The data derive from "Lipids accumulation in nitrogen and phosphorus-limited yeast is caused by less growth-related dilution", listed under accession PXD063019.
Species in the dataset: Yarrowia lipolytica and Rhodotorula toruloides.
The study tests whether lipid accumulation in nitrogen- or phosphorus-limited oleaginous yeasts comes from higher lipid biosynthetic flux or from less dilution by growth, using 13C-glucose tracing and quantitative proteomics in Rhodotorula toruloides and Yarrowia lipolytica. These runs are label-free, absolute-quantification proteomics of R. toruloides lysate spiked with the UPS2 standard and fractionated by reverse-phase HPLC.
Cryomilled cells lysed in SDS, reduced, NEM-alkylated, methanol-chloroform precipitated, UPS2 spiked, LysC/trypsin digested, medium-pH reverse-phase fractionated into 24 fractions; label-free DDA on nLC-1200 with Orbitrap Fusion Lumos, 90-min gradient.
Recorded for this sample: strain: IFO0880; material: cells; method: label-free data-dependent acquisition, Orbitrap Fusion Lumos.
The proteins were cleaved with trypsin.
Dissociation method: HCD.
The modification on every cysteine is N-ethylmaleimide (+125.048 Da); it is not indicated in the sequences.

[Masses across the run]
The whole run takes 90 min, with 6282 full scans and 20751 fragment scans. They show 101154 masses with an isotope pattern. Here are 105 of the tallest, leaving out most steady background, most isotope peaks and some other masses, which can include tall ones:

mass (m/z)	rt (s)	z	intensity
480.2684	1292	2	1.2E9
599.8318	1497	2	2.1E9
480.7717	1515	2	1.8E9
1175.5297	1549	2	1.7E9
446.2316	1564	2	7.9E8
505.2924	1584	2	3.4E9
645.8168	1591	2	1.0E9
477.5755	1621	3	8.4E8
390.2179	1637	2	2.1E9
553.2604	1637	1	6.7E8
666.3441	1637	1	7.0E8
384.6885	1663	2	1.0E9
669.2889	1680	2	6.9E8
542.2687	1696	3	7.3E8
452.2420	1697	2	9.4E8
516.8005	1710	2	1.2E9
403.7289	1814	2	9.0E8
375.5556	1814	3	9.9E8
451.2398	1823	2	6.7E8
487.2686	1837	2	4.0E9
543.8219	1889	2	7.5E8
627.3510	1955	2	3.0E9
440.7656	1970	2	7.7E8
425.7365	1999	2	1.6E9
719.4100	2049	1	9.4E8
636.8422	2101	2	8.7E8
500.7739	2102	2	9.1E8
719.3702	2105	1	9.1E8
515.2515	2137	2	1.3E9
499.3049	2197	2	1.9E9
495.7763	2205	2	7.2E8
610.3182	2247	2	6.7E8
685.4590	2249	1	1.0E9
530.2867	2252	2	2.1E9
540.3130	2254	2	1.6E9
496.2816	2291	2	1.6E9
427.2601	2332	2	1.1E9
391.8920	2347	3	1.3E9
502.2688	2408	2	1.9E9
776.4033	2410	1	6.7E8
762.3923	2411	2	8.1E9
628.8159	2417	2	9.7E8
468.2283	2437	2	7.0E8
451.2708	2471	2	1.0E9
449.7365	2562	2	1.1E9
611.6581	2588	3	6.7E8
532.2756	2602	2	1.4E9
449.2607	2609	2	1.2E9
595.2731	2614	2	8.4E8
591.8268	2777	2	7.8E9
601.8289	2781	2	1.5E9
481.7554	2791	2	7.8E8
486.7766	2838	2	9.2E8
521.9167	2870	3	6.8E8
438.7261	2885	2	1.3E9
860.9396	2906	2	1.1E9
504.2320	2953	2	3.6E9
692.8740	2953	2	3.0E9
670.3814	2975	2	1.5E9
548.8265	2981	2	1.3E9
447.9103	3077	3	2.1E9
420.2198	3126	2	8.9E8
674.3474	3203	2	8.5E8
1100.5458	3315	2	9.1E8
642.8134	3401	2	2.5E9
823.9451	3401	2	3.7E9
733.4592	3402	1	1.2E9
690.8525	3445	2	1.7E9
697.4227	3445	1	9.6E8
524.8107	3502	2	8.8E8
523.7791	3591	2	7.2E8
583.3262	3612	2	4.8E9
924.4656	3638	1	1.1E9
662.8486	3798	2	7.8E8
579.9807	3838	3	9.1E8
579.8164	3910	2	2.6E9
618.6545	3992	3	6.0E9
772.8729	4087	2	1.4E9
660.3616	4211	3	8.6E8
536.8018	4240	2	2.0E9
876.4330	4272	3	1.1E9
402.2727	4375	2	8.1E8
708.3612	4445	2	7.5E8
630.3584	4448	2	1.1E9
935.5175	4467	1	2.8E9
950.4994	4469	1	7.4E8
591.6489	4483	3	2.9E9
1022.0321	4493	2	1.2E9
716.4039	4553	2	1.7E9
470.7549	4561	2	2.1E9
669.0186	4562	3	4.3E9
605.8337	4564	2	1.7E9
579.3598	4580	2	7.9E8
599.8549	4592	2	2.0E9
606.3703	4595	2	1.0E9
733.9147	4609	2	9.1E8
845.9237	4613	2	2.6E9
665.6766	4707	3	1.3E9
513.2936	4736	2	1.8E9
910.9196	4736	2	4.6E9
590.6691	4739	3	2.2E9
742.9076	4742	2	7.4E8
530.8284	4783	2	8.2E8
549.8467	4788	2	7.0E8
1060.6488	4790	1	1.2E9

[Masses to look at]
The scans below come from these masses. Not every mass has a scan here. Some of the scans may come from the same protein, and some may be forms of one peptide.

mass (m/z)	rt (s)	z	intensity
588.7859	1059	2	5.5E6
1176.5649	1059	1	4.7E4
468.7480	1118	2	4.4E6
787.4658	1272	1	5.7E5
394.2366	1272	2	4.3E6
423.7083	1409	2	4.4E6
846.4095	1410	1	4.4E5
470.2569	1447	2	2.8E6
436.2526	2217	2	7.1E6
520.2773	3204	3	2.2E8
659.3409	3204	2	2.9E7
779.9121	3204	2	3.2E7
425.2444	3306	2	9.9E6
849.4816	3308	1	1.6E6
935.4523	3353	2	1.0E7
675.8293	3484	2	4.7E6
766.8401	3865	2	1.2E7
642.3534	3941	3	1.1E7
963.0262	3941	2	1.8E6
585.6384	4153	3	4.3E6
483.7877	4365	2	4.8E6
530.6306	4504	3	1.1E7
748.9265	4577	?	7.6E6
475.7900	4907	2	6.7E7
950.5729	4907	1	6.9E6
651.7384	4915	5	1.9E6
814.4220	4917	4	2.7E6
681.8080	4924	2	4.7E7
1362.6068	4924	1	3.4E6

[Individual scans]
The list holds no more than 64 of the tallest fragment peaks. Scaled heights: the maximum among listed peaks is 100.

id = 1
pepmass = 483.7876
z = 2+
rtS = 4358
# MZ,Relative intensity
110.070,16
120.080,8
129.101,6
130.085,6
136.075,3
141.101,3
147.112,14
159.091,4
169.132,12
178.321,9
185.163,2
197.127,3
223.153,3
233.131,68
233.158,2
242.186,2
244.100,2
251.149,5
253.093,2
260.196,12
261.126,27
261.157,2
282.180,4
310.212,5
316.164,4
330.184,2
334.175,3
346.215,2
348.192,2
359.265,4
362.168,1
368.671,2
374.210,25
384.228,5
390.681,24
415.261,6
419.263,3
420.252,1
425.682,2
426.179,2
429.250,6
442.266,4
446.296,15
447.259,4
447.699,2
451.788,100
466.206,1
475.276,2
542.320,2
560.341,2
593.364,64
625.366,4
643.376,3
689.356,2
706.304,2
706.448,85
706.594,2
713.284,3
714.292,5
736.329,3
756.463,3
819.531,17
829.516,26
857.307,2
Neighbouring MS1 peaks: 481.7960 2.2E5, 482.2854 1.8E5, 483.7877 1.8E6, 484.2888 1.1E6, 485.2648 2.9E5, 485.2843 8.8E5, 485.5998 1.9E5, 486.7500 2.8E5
First choice: M[Oxidation]LIFSVLK, 99%
Marked peaks: 120.080 [imm(F)] | 129.101 [y1-H2O] | 130.085 [y1-NH3] | 147.112 [y1] | 197.127 [b2-CH4SO] | 233.131 [a2] | 242.186 [y2-H2O] | 260.196 [y2] | 261.126 [b2] | 261.157 [IF internal] | 310.212 [b3-CH4SO] | 316.164 [FSV-H2O internal] | 334.175 [FSV internal] | 346.215 [a3] | 348.192 [IFS internal] | 359.265 [y3] | 374.210 [b3] | 446.296 [y4] | 447.259 [IFSV internal] | 451.788 [precursor-CH4SO++] | 475.276 [precursor-NH3++] | 593.364 [y5] | 643.376 [b6-CH4SO] | 706.448 [y6] | 756.463 [b7-CH4SO] | 819.531 [y7]

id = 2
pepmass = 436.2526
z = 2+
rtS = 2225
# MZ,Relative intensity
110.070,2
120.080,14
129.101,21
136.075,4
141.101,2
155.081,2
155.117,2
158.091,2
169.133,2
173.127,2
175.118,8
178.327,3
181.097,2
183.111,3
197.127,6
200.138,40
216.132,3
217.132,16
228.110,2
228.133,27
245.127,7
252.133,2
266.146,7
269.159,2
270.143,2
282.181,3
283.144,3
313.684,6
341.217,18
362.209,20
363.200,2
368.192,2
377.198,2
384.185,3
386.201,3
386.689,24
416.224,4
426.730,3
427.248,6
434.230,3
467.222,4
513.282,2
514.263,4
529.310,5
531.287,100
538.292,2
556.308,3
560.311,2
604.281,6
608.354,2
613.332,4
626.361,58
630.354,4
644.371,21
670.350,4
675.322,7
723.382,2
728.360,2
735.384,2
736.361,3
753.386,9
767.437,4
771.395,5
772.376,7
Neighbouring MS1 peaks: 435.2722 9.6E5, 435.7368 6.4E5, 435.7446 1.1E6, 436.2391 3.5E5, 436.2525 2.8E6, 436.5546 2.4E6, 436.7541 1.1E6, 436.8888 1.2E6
First choice: NLIPSTAR, 75%; else something else, 25%
Marked peaks: 158.091 [y1-NH3] | 175.118 [y1] | 200.138 [a2] | 228.133 [b2] | 266.146 [y5++] | 313.684 [y6-H2O++] | 341.217 [b3] | 416.224 [y4-H2O] | 427.248 [precursor-H2O++] | 434.230 [y4] | 513.282 [y5-H2O] | 514.263 [y5-NH3] | 531.287 [y5] | 644.371 [y6]

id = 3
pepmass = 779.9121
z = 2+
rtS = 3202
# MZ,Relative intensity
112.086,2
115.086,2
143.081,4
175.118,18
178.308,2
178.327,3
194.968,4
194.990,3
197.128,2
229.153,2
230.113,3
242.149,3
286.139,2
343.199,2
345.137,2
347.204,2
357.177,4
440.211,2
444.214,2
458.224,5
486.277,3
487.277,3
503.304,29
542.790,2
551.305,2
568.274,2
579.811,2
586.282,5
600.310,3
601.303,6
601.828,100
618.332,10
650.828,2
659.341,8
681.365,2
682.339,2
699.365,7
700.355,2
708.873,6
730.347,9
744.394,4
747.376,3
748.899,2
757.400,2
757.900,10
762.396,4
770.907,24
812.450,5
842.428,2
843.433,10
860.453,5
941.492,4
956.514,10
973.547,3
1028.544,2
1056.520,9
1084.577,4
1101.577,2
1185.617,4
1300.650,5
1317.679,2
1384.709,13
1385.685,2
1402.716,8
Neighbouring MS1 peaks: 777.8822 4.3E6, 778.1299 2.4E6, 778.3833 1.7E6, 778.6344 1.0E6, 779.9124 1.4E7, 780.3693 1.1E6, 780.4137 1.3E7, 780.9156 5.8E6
First choice: AAVDTQLLEDATRR, 99%
Marked peaks: 112.086 [imm(R-NH3)] | 115.086 [a2] | 143.081 [b2] | 175.118 [y1] | 230.113 [TQ internal] | 242.149 [b3] | 286.139 [AVD internal] | 343.199 [TQL internal] | 345.137 [DTQ internal] | 357.177 [b4] | 440.211 [b5-H2O] | 458.224 [b5] | 486.277 [y4-NH3] | 487.277 [y8++] | 503.304 [y4] | 542.790 [y9-NH3++] | 551.305 [y9++] | 568.274 [b6-H2O] | 586.282 [b6] | 601.303 [y5-NH3] | 601.828 [y10++] | 618.332 [y5] | 650.828 [y11-NH3++] | 659.341 [y11++] | 681.365 [b7-H2O] | 682.339 [b7-NH3] | 699.365 [b7] | 700.355 [y12-NH3++] | 708.873 [y12++] | 730.347 [y6-NH3] | 744.394 [y13++] | 747.376 [y6] | 770.907 [precursor-H2O++] | 812.450 [b8] | 843.433 [y7-NH3] | 860.453 [y7] | 941.492 [b9] | 956.514 [y8-NH3] | 973.547 [y8] | 1056.520 [b10] | 1084.577 [y9-NH3] | 1185.617 [y10-NH3] | 1300.650 [y11-NH3] | 1317.679 [y11] | 1384.709 [b13]

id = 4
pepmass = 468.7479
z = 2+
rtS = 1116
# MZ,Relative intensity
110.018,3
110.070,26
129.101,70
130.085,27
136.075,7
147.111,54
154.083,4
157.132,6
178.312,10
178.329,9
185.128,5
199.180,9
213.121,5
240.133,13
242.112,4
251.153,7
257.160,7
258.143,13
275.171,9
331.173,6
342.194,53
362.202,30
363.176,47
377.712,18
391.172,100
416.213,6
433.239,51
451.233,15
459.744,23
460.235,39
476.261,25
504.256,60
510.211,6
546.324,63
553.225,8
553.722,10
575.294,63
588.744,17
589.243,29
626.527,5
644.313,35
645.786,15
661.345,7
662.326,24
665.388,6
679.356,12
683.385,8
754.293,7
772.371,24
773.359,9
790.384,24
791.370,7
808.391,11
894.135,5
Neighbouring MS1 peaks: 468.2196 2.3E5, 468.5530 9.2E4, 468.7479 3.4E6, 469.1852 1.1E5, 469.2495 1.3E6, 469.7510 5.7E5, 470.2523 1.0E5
First choice: [Gln->pyro-Glu]-QAAHLASQK, 99%
Marked peaks: 110.070 [imm(H)] | 129.101 [y1-H2O] | 130.085 [y1-NH3] | 147.111 [y1] | 157.132 [LA-CO internal] | 185.128 [LA internal] | 251.153 [HL internal] | 257.160 [y2-H2O] | 258.143 [y2-NH3] | 275.171 [y2] | 342.194 [y6++] | 362.202 [y3] | 363.176 [a4] | 377.712 [y7++] | 391.172 [b4] | 416.213 [y4-NH3] | 433.239 [y4] | 459.744 [precursor-H2O++] | 460.235 [precursor-NH3++] | 476.261 [a5] | 504.256 [b5] | 546.324 [y5] | 575.294 [b6] | 644.313 [b7-H2O] | 662.326 [b7] | 683.385 [y6] | 772.371 [b8-H2O] | 773.359 [b8-NH3] | 790.384 [b8]

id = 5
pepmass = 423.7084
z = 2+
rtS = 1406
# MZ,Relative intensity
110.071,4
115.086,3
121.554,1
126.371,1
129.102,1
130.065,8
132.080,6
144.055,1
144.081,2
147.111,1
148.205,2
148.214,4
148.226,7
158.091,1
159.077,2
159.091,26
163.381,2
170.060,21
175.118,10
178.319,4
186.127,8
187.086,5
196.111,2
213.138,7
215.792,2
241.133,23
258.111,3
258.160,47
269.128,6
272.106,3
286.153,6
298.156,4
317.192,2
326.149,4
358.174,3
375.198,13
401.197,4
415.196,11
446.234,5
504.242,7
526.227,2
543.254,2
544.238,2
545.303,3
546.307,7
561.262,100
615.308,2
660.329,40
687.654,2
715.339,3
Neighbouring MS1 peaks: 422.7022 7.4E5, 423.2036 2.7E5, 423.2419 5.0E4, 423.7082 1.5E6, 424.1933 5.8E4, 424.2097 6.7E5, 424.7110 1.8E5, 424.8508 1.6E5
First choice: WVGEAER, 99%
Marked peaks: 158.091 [y1-NH3] | 159.091 [imm(W)] | 175.118 [y1] | 258.160 [a2] | 286.153 [b2] | 358.174 [y3-NH3] | 375.198 [y3] | 415.196 [precursor-NH3++] | 504.242 [y4] | 543.254 [b5] | 544.238 [y5-NH3] | 561.262 [y5] | 660.329 [y6]

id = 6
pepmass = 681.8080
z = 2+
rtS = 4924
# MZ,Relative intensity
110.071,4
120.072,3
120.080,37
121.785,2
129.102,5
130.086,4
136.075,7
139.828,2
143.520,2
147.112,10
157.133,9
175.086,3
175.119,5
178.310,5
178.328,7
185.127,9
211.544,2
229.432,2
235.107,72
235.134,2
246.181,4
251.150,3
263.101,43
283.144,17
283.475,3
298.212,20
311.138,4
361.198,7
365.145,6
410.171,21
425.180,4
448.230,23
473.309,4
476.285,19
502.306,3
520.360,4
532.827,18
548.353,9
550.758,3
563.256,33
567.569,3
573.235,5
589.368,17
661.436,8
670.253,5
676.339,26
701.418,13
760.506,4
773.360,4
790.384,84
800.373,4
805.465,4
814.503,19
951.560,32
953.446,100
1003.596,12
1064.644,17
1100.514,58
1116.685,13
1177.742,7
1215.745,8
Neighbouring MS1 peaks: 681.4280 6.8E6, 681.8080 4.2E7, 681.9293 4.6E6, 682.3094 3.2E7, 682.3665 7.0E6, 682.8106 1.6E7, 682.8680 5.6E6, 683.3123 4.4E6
First choice: DFFYNIDSWR, 99%
Marked peaks: 120.080 [imm(F)] | 136.075 [imm(Y)] | 175.119 [y1] | 235.107 [a2] | 263.101 [b2] | 283.144 [FY-CO internal] | 311.138 [FY internal] | 361.198 [y2] | 410.171 [b3] | 425.180 [FYN internal] | 448.230 [y3] | 550.758 [y8++] | 563.256 [y4] | 573.235 [b4] | 670.253 [b5-NH3] | 676.339 [y5] | 773.360 [y6-NH3] | 790.384 [y6] | 953.446 [y7] | 1100.514 [y8]

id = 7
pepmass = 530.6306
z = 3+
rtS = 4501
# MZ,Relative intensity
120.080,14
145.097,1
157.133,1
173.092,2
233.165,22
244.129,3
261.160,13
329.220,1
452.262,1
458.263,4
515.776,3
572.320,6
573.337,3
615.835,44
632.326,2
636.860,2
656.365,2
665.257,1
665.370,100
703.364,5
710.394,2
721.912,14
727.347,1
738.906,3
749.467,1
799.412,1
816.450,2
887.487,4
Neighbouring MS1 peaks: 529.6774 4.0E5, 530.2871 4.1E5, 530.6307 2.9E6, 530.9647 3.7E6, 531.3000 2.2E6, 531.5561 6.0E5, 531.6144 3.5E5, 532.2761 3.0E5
First choice: FLVSIDRWPITSR, 99%
Marked peaks: 120.080 [imm(F)] | 233.165 [a2] | 261.160 [b2] | 458.263 [y7++] | 515.776 [y8++] | 572.320 [y9++] | 573.337 [y5] | 615.835 [y10++] | 656.365 [b11-NH3++] | 665.370 [y11++] | 721.912 [y12++]

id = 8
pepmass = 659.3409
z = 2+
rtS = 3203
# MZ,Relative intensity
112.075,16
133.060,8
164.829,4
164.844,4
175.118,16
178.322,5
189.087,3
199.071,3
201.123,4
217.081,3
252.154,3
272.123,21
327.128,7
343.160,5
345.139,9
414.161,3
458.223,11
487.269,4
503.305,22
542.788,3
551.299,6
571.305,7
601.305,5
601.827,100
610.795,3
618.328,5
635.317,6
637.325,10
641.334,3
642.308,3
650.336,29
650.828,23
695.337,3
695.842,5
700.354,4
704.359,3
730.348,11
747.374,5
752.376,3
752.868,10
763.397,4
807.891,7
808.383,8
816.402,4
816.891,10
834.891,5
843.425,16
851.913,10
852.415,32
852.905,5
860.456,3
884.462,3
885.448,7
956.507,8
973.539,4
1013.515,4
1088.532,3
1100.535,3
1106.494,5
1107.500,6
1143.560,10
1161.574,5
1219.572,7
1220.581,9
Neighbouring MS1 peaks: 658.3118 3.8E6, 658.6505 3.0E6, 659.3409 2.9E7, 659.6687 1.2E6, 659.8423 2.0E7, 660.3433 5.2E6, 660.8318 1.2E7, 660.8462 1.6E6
Against scan 3, the neutral mass is about 241.14 Da lighter. The two peak together, so the shorter may have broken off the longer in the ion source. Shared peaks include that scan's y4, y5, y6, y7, y8, y8++, y9++ and y10++. Shifted by that mass: scan 3's b5 to 217.081 (b2 here), b6 to 345.139 (b3 here), b7 to 458.223 (b4 here), b8 to 571.305 (b5 here), b9 to 700.354 (b6 here).
First choice: DTQLLEDATRR, 99%
Marked peaks: 175.118 [y1] | 189.087 [a2] | 199.071 [b2-H2O] | 217.081 [b2] | 327.128 [b3-H2O] | 345.139 [b3] | 458.223 [b4] | 487.269 [y8++] | 503.305 [y4] | 542.788 [y9-NH3++] | 551.299 [y9++] | 571.305 [b5] | 601.305 [y5-NH3] | 601.827 [y10++] | 618.328 [y5] | 650.336 [precursor-H2O++] | 650.828 [precursor-NH3++] | 700.354 [b6] | 730.348 [y6-NH3] | 747.374 [y6] | 843.425 [y7-NH3] | 860.456 [y7] | 956.507 [y8-NH3] | 973.539 [y8] | 1143.560 [b10]

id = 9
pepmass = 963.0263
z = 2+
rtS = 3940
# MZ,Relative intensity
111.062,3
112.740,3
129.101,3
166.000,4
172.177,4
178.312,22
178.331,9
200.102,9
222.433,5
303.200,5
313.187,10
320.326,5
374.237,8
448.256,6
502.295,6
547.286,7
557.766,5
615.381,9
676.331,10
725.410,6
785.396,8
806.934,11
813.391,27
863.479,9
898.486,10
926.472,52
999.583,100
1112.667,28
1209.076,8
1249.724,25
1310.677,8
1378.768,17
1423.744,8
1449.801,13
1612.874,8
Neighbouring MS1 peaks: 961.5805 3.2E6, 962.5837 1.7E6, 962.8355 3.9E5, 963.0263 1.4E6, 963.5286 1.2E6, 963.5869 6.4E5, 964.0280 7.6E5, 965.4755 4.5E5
First choice: GAALYAEHLPTSVLQAGVK, 99%
Marked peaks: 129.101 [y1-H2O] | 200.102 [b3] | 303.200 [y3] | 313.187 [b4] | 374.237 [y4] | 502.295 [y5] | 547.286 [b6] | 615.381 [y6] | 676.331 [b7] | 725.410 [y14++] | 785.396 [a8] | 806.934 [y15++] | 813.391 [b8] | 863.479 [y16++] | 926.472 [b9] | 999.583 [y10] | 1112.667 [y11] | 1249.724 [y12] | 1310.677 [b13] | 1378.768 [y13] | 1423.744 [b14] | 1449.801 [y14] | 1612.874 [y15]

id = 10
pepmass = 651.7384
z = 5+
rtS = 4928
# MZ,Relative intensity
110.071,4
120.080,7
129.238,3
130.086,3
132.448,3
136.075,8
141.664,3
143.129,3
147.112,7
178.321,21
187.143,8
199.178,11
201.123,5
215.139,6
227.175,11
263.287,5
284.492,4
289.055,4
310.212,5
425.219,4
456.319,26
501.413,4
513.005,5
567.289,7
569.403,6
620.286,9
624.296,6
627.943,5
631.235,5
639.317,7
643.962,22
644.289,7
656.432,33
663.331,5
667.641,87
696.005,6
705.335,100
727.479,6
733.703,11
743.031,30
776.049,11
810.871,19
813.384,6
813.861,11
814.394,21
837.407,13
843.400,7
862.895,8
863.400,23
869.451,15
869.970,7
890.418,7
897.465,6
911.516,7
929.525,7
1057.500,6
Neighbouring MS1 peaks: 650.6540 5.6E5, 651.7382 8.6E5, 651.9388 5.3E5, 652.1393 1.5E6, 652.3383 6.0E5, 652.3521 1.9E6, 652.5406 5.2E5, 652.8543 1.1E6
First choice: REDDDYLFRPPTDTHAALIVDSASLPLVK, 99%
Marked peaks: 110.071 [imm(H)] | 120.080 [imm(F)] | 130.086 [y1-NH3] | 136.075 [imm(Y)] | 147.112 [y1] | 199.178 [LI-CO internal] | 201.123 [SL internal] | 227.175 [LI internal] | 310.212 [PLV internal] | 456.319 [y4] | 569.403 [y5] | 620.286 [b15+++] | 631.235 [b5] | 643.962 [b16+++] | 656.432 [y6] | 667.641 [b17+++] | 705.335 [b18+++] | 727.479 [y7] | 743.031 [b19+++] | 776.049 [b20+++] | 810.871 [b13++] | 814.394 [b21+++] | 843.400 [b22+++] | 911.516 [y9-H2O] | 929.525 [y9] | 1057.500 [b18++]

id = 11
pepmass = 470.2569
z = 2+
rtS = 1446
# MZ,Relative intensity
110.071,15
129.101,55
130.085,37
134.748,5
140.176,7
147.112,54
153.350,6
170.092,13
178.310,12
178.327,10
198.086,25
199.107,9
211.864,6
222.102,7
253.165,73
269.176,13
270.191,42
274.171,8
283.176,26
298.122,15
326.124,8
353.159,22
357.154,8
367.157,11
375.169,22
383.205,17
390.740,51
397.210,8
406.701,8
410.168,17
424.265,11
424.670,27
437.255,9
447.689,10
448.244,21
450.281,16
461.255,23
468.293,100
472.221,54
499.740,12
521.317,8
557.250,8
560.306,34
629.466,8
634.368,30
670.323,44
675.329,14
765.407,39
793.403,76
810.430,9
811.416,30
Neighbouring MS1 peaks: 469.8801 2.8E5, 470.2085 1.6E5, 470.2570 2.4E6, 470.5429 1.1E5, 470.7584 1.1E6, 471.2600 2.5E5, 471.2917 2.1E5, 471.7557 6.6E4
First choice: LRPTPCK, 30%; else something else, 70%
Marked peaks: 129.101 [y1-H2O] | 130.085 [y1-NH3] | 147.112 [y1] | 199.107 [PT internal] | 253.165 [b2-NH3] | 270.191 [b2] | 274.171 [b5-H2O++] | 283.176 [b5++] | 375.169 [y2] | 397.210 [b6++] | 450.281 [b4-H2O] | 461.255 [precursor-H2O++] | 468.293 [b4] | 472.221 [y3] | 670.323 [y5] | 765.407 [a6] | 793.403 [b6]

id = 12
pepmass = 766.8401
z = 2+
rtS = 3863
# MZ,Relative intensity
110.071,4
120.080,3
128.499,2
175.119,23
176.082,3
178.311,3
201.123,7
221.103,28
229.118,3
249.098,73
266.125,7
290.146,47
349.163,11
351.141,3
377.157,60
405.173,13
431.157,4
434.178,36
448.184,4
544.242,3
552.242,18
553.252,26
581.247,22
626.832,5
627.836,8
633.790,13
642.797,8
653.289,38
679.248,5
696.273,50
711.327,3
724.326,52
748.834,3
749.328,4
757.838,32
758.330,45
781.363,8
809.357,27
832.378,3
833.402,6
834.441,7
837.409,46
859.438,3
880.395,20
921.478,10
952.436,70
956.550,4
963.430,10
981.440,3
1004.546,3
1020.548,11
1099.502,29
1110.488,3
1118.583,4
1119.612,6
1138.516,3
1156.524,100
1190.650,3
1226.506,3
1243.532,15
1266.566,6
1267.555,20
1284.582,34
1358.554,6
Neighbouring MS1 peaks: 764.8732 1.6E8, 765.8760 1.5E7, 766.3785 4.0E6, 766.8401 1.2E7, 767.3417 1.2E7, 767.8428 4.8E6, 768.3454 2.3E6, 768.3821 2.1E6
First choice: [Gln->pyro-Glu]-QHQGFDLATFDDR, 99%
Marked peaks: 110.071 [imm(H)] | 120.080 [imm(F)] | 175.119 [y1] | 201.123 [DL-CO internal] | 221.103 [a2] | 229.118 [DL internal] | 249.098 [b2] | 266.125 [HQ internal] | 290.146 [y2] | 349.163 [a3] | 377.157 [b3] | 405.173 [y3] | 434.178 [b4] | 448.184 [QGFD internal] | 552.242 [y4] | 553.252 [a5] | 581.247 [b5] | 633.790 [y11-H2O++] | 642.797 [y11++] | 653.289 [y5] | 679.248 [b6-NH3] | 696.273 [b6] | 711.327 [y12++] | 724.326 [y6] | 757.838 [precursor-H2O++] | 758.330 [precursor-NH3++] | 781.363 [a7] | 809.357 [b7] | 837.409 [y7] | 880.395 [b8] | 952.436 [y8] | 963.430 [b9-H2O] | 981.440 [b9] | 1099.502 [y9] | 1138.516 [y10-H2O] | 1156.524 [y10] | 1226.506 [b11-NH3] | 1243.532 [b11] | 1266.566 [y11-H2O] | 1267.555 [y11-NH3] | 1284.582 [y11] | 1358.554 [b12]

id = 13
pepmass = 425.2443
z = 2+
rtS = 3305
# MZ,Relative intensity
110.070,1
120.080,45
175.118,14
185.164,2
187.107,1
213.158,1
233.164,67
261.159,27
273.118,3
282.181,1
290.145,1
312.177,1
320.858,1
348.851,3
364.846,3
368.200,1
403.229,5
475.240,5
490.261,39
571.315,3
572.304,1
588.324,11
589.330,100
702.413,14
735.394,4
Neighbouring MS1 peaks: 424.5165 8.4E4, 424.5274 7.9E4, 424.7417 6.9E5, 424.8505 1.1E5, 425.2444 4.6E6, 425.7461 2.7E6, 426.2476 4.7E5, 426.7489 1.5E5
First choice: FLVSIDR, 99%
Marked peaks: 120.080 [imm(F)] | 175.118 [y1] | 185.164 [LV-CO internal] | 187.107 [VS internal] | 213.158 [LV internal] | 233.164 [a2] | 261.159 [b2] | 273.118 [y2-NH3] | 290.145 [y2] | 403.229 [y3] | 490.261 [y4] | 571.315 [y5-H2O] | 572.304 [y5-NH3] | 589.330 [y5] | 702.413 [y6]

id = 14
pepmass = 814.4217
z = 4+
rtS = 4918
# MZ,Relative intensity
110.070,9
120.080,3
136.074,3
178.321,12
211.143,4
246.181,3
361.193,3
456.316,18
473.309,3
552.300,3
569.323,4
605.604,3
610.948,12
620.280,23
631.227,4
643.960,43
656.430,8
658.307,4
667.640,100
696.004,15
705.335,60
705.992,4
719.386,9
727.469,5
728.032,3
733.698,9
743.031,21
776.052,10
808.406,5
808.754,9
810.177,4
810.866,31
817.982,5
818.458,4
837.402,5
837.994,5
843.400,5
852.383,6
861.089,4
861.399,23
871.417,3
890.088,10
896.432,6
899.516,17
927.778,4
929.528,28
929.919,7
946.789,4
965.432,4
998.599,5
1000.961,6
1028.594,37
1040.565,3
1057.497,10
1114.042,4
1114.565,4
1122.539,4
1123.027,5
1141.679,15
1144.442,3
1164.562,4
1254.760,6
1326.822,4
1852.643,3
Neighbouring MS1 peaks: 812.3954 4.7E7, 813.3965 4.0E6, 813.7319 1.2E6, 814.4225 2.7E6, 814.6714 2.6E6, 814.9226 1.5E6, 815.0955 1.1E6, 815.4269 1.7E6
Same neutral mass as scan 10, in a different charge state and at about the same time. Recurring here: that scan's b18+++, b19+++, b20+++, b22+++, y4, y6, y7 and y9.
First choice: REDDDYLFRPPTDTHAALIVDSASLPLVK, 90%
Marked peaks: 110.070 [imm(H)] | 120.080 [imm(F)] | 136.074 [imm(Y)] | 211.143 [LP internal] | 246.181 [y2] | 456.316 [y4] | 620.280 [b15+++] | 631.227 [b5] | 643.960 [b16+++] | 656.430 [y6] | 667.640 [b17+++] | 705.335 [b18+++] | 727.469 [y7] | 743.031 [b19+++] | 776.052 [b20+++] | 810.866 [b13++] | 817.982 [y16++] | 843.400 [b22+++] | 852.383 [b14-H2O++] | 861.399 [b14++] | 929.528 [y9] | 929.919 [b15++] | 965.432 [b16++] | 1000.961 [b17++] | 1028.594 [y10] | 1057.497 [b18++] | 1114.042 [b19++] | 1141.679 [y11] | 1254.760 [y12]

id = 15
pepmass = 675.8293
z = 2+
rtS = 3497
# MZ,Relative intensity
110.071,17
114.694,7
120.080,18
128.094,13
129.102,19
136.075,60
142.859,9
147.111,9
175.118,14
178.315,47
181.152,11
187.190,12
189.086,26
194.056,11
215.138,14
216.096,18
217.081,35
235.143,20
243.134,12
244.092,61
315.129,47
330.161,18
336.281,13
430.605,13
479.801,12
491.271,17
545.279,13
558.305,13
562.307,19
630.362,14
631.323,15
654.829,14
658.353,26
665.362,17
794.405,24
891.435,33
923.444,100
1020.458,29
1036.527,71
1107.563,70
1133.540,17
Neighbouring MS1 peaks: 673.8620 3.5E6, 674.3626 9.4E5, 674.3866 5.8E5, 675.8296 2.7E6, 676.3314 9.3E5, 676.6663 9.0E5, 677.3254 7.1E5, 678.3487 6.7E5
First choice: NEAIEETFLER, 99%
Marked peaks: 120.080 [imm(F)] | 175.118 [y1] | 215.138 [IE-CO internal] | 216.096 [a2] | 243.134 [IE internal] | 244.092 [b2] | 315.129 [b3] | 545.279 [y9-H2O++] | 665.362 [y5] | 794.405 [y6] | 923.444 [y7] | 1036.527 [y8] | 1107.563 [y9]

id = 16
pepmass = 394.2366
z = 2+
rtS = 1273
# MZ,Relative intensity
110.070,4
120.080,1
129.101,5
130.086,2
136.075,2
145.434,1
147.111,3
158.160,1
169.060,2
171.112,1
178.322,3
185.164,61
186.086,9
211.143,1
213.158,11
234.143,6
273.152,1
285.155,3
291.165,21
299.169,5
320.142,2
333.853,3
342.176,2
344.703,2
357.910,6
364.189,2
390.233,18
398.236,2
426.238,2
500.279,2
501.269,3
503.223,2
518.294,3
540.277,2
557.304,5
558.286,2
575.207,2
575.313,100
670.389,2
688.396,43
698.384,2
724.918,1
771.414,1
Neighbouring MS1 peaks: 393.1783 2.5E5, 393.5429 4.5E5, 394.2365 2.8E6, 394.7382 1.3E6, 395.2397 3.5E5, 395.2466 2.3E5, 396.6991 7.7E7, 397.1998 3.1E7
First choice: VLGQVGSK, 99%
Marked peaks: 129.101 [y1-H2O] | 130.086 [y1-NH3] | 147.111 [y1] | 171.112 [LG internal] | 185.164 [a2] | 186.086 [GQ internal] | 213.158 [b2] | 234.143 [y2] | 273.152 [y3-H2O] | 285.155 [GQV internal] | 291.165 [y3] | 299.169 [LGQ internal] | 342.176 [GQVG internal] | 344.703 [y7++] | 390.233 [y4] | 398.236 [b4] | 500.279 [y5-H2O] | 501.269 [y5-NH3] | 518.294 [y5] | 557.304 [y6-H2O] | 558.286 [y6-NH3] | 575.313 [y6] | 670.389 [y7-H2O] | 688.396 [y7]

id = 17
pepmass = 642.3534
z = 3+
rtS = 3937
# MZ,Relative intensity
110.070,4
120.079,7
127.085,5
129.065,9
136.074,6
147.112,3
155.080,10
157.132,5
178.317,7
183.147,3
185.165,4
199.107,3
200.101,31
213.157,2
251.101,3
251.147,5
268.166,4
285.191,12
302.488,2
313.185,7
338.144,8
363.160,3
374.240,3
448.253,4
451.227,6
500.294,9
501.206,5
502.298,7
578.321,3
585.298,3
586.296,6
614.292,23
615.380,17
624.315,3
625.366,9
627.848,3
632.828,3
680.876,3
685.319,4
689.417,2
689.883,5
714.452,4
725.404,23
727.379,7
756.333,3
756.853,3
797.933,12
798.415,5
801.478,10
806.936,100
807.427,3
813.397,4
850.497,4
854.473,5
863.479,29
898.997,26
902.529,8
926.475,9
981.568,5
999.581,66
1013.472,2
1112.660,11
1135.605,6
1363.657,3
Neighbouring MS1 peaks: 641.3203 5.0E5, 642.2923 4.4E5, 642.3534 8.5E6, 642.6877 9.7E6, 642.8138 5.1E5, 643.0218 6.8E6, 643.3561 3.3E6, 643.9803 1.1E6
Same neutral mass as scan 9, in a different charge state and at about the same time. Recurring here: that scan's y4, y5, y6, y10, y11, y14++, y15++ and y16++.
First choice: GAALYAEHLPTSVLQAGVK, 99%
Marked peaks: 110.070 [imm(H)] | 129.065 [b2] | 136.074 [imm(Y)] | 147.112 [y1] | 199.107 [PT internal] | 200.101 [b3] | 285.191 [y3-H2O] | 313.185 [b4] | 338.144 [AEH internal] | 374.240 [y4] | 451.227 [AEHL internal] | 500.294 [y10++] | 501.206 [YAEH internal] | 502.298 [y5] | 615.380 [y6] | 625.366 [y12++] | 680.876 [y13-H2O++] | 689.883 [y13++] | 714.452 [y7] | 725.404 [y14++] | 797.933 [y15-H2O++] | 798.415 [y15-NH3++] | 801.478 [y8] | 806.936 [y15++] | 813.397 [b8] | 854.473 [y16-H2O++] | 863.479 [y16++] | 898.997 [y17++] | 902.529 [y9] | 926.475 [b9] | 981.568 [y10-H2O] | 999.581 [y10] | 1112.660 [y11]

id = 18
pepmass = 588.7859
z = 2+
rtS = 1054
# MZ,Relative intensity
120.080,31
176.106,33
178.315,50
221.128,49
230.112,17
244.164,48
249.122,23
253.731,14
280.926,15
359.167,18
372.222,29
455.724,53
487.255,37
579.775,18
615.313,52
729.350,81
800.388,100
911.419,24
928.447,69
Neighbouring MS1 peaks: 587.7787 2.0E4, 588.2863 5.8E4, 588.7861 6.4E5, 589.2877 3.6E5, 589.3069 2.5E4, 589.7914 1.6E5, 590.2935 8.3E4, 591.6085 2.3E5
First choice: FTQANGAN[Deamidated]GAPK, 95%
Marked peaks: 120.080 [imm(F)] | 221.128 [a2] | 230.112 [TQ internal] | 244.164 [y2] | 249.122 [b2] | 359.167 [b3-H2O] | 372.222 [y4] | 487.255 [y5] | 579.775 [precursor-H2O++] | 615.313 [y7] | 729.350 [y8] | 800.388 [y9] | 911.419 [y10-NH3] | 928.447 [y10]

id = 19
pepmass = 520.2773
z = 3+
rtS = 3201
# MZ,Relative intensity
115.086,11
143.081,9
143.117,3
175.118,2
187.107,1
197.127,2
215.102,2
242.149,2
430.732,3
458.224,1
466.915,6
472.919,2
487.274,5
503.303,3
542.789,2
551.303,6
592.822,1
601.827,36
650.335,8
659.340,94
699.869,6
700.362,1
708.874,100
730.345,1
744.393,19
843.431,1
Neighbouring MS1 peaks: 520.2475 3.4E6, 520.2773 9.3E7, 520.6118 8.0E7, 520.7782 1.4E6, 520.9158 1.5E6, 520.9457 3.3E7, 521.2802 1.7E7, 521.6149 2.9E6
The same neutral mass as scan 3, at another charge and at about the same time. Recurring here: scan 3's y1, y4, y8++, y9++, y10++, y11++, y12++ and y13++.
First choice: AAVDTQLLEDATRR, 99%
Marked peaks: 115.086 [a2] | 143.081 [b2] | 175.118 [y1] | 187.107 [VD-CO internal] | 215.102 [VD internal] | 242.149 [b3] | 430.732 [y7++] | 458.224 [b5] | 472.919 [y12+++] | 487.274 [y8++] | 503.303 [y4] | 542.789 [y9-NH3++] | 551.303 [y9++] | 592.822 [y10-H2O++] | 601.827 [y10++] | 650.335 [y11-H2O++] | 659.340 [y11++] | 699.869 [y12-H2O++] | 700.362 [y12-NH3++] | 708.874 [y12++] | 730.345 [y6-NH3] | 744.393 [y13++] | 843.431 [y7-NH3]

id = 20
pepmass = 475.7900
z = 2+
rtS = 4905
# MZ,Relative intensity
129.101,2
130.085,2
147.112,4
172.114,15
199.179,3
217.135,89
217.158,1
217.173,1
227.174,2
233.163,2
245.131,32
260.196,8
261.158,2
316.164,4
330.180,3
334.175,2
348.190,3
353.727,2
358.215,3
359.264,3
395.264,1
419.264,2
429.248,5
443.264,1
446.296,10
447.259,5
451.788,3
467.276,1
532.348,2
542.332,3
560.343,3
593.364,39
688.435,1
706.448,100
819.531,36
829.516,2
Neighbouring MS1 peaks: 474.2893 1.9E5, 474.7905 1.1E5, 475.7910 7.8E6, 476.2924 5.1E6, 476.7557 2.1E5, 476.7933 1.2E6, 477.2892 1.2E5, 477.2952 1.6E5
Against scan 1, the neutral mass is about 16.00 Da lighter. The peaks in common include that scan's y1, y2, y3, y4, y5, y6 and y7. Moved by the same mass: scan 1's b2 to 245.131, b3 to 358.215.
First choice: MLIFSVLK, 99%
Marked peaks: 129.101 [y1-H2O] | 130.085 [y1-NH3] | 147.112 [y1] | 199.179 [LI-CO internal] | 217.135 [a2] | 227.174 [LI internal] | 233.163 [IF-CO internal] | 245.131 [b2] | 260.196 [y2] | 261.158 [IF internal] | 316.164 [FSV-H2O internal] | 330.180 [IFS-H2O internal] | 334.175 [FSV internal] | 348.190 [IFS internal] | 353.727 [y6++] | 358.215 [b3] | 359.264 [y3] | 446.296 [y4] | 447.259 [IFSV internal] | 467.276 [precursor-NH3++] | 593.364 [y5] | 688.435 [y6-H2O] | 706.448 [y6] | 819.531 [y7]

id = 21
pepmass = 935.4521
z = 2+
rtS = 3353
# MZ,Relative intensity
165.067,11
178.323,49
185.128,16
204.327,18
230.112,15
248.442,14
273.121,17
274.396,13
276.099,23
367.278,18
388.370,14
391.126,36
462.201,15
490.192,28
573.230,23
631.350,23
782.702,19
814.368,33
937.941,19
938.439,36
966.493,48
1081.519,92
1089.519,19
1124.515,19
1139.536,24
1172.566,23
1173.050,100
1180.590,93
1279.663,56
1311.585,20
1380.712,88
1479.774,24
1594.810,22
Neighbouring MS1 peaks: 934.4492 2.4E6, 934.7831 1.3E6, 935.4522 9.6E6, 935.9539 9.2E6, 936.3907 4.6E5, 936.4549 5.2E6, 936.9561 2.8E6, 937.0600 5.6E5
First choice: M[Oxidation]QDVTVVDTYAGAGGLTR, 90%
Marked peaks: 276.099 [b2] | 391.126 [b3] | 462.201 [a4] | 490.192 [b4] | 573.230 [b5-H2O] | 631.350 [y7] | 966.493 [y10] | 1081.519 [y11] | 1180.590 [y12] | 1279.663 [y13] | 1380.712 [y14] | 1479.774 [y15] | 1594.810 [y16]

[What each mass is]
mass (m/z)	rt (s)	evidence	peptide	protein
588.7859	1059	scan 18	FTQANGAN[Deamidated]GAPK	ubiquitinyl hydrolase 1 (A0A2T0A6B4)
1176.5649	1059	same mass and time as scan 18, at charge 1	FTQANGAN[Deamidated]GAPK	ubiquitinyl hydrolase 1 (A0A2T0A6B4)
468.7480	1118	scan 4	[Gln->pyro-Glu]-QAAHLASQK	Ribosomal RNA-processing protein 44 (A0A0K3C816)
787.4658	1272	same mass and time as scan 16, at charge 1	VLGQVGSK	Ribosomal RNA-processing protein 44 (A0A0K3C816)
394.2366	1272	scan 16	VLGQVGSK	Ribosomal RNA-processing protein 44 (A0A0K3C816)
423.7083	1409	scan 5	WVGEAER	ATPase (A0A2T0A3B3)
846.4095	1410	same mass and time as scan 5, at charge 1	WVGEAER	ATPase (A0A2T0A3B3)
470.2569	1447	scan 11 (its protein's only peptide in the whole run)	LRPTPCK (only a guess)	BY PROTMAP: gi|647397673|emb|CDR40909.1| RHTO0S05e08636g1_1 [Rhodosporidium toruloides] (A0A0K3CNC3), if the peptide is right (rests on one peptide)
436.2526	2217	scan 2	NLIPSTAR (uncertain)	ATPase (A0A2T0A3B3), if the peptide is right
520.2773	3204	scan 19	AAVDTQLLEDATRR	LSM complex subunit LSm2 (A0A0K3CCF5)
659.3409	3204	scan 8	DTQLLEDATRR	LSM complex subunit LSm2 (A0A0K3CCF5)
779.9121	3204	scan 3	AAVDTQLLEDATRR	LSM complex subunit LSm2 (A0A0K3CCF5)
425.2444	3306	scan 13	FLVSIDR	Ribosomal RNA-processing protein 44 (A0A0K3C816)
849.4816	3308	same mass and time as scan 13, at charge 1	FLVSIDR	Ribosomal RNA-processing protein 44 (A0A0K3C816)
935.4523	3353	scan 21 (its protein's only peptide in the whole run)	M[Oxidation]QDVTVVDTYAGAGGLTR	rRNA adenine N(6)-methyltransferase (A0A0K3CQG8) (rests on one peptide)
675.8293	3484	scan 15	NEAIEETFLER	Ribosomal RNA-processing protein 44 (A0A0K3C816)
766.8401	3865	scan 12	[Gln->pyro-Glu]-QHQGFDLATFDDR	ubiquitinyl hydrolase 1 (A0A2T0A6B4)
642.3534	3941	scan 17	GAALYAEHLPTSVLQAGVK	Ribosomal RNA-processing protein 44 (A0A0K3C816)
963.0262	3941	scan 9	GAALYAEHLPTSVLQAGVK	Ribosomal RNA-processing protein 44 (A0A0K3C816)
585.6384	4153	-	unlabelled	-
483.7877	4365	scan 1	M[Oxidation]LIFSVLK	LSM complex subunit LSm2 (A0A0K3CCF5)
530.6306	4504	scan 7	FLVSIDRWPITSR	Ribosomal RNA-processing protein 44 (A0A0K3C816)
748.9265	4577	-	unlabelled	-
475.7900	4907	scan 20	MLIFSVLK	LSM complex subunit LSm2 (A0A0K3CCF5)
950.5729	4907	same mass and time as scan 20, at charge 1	MLIFSVLK	LSM complex subunit LSm2 (A0A0K3CCF5)
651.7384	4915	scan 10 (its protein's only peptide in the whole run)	REDDDYLFRPPTDTHAALIVDSASLPLVK	RHTO0S02e13828g1_1 (A0A061ARK7) (rests on one peptide)
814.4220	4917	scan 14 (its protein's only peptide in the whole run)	REDDDYLFRPPTDTHAALIVDSASLPLVK	RHTO0S02e13828g1_1 (A0A061ARK7) (rests on one peptide)
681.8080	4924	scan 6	DFFYNIDSWR	Putative Zuotin (A0A0K3CP08)
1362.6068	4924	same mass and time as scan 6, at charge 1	DFFYNIDSWR	Putative Zuotin (A0A0K3CP08)

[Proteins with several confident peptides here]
- Scans 1, 3, 8, 19 and 20: 3 peptides of LSM complex subunit LSm2 (FGENESH: predicted gene_6.207, A0A0K3CCF5). These scans cover residues 1-8 and 75-88 of its 94 residues.
- Scans 4, 7, 9, 13, 15, 16 and 17: 6 peptides of Ribosomal RNA-processing protein 44 (FGENESH: predicted gene_3.156, A0A0K3C816). These scans cover residues 135-145, 264-282, 446-467 and 476-483 of its 1020 residues.
- Scans 12 and 18: 2 peptides of ubiquitinyl hydrolase 1 (AAT19DRAFT_15125, A0A2T0A6B4). These scans cover residues 632-644 and 910-921 of its 1166 residues.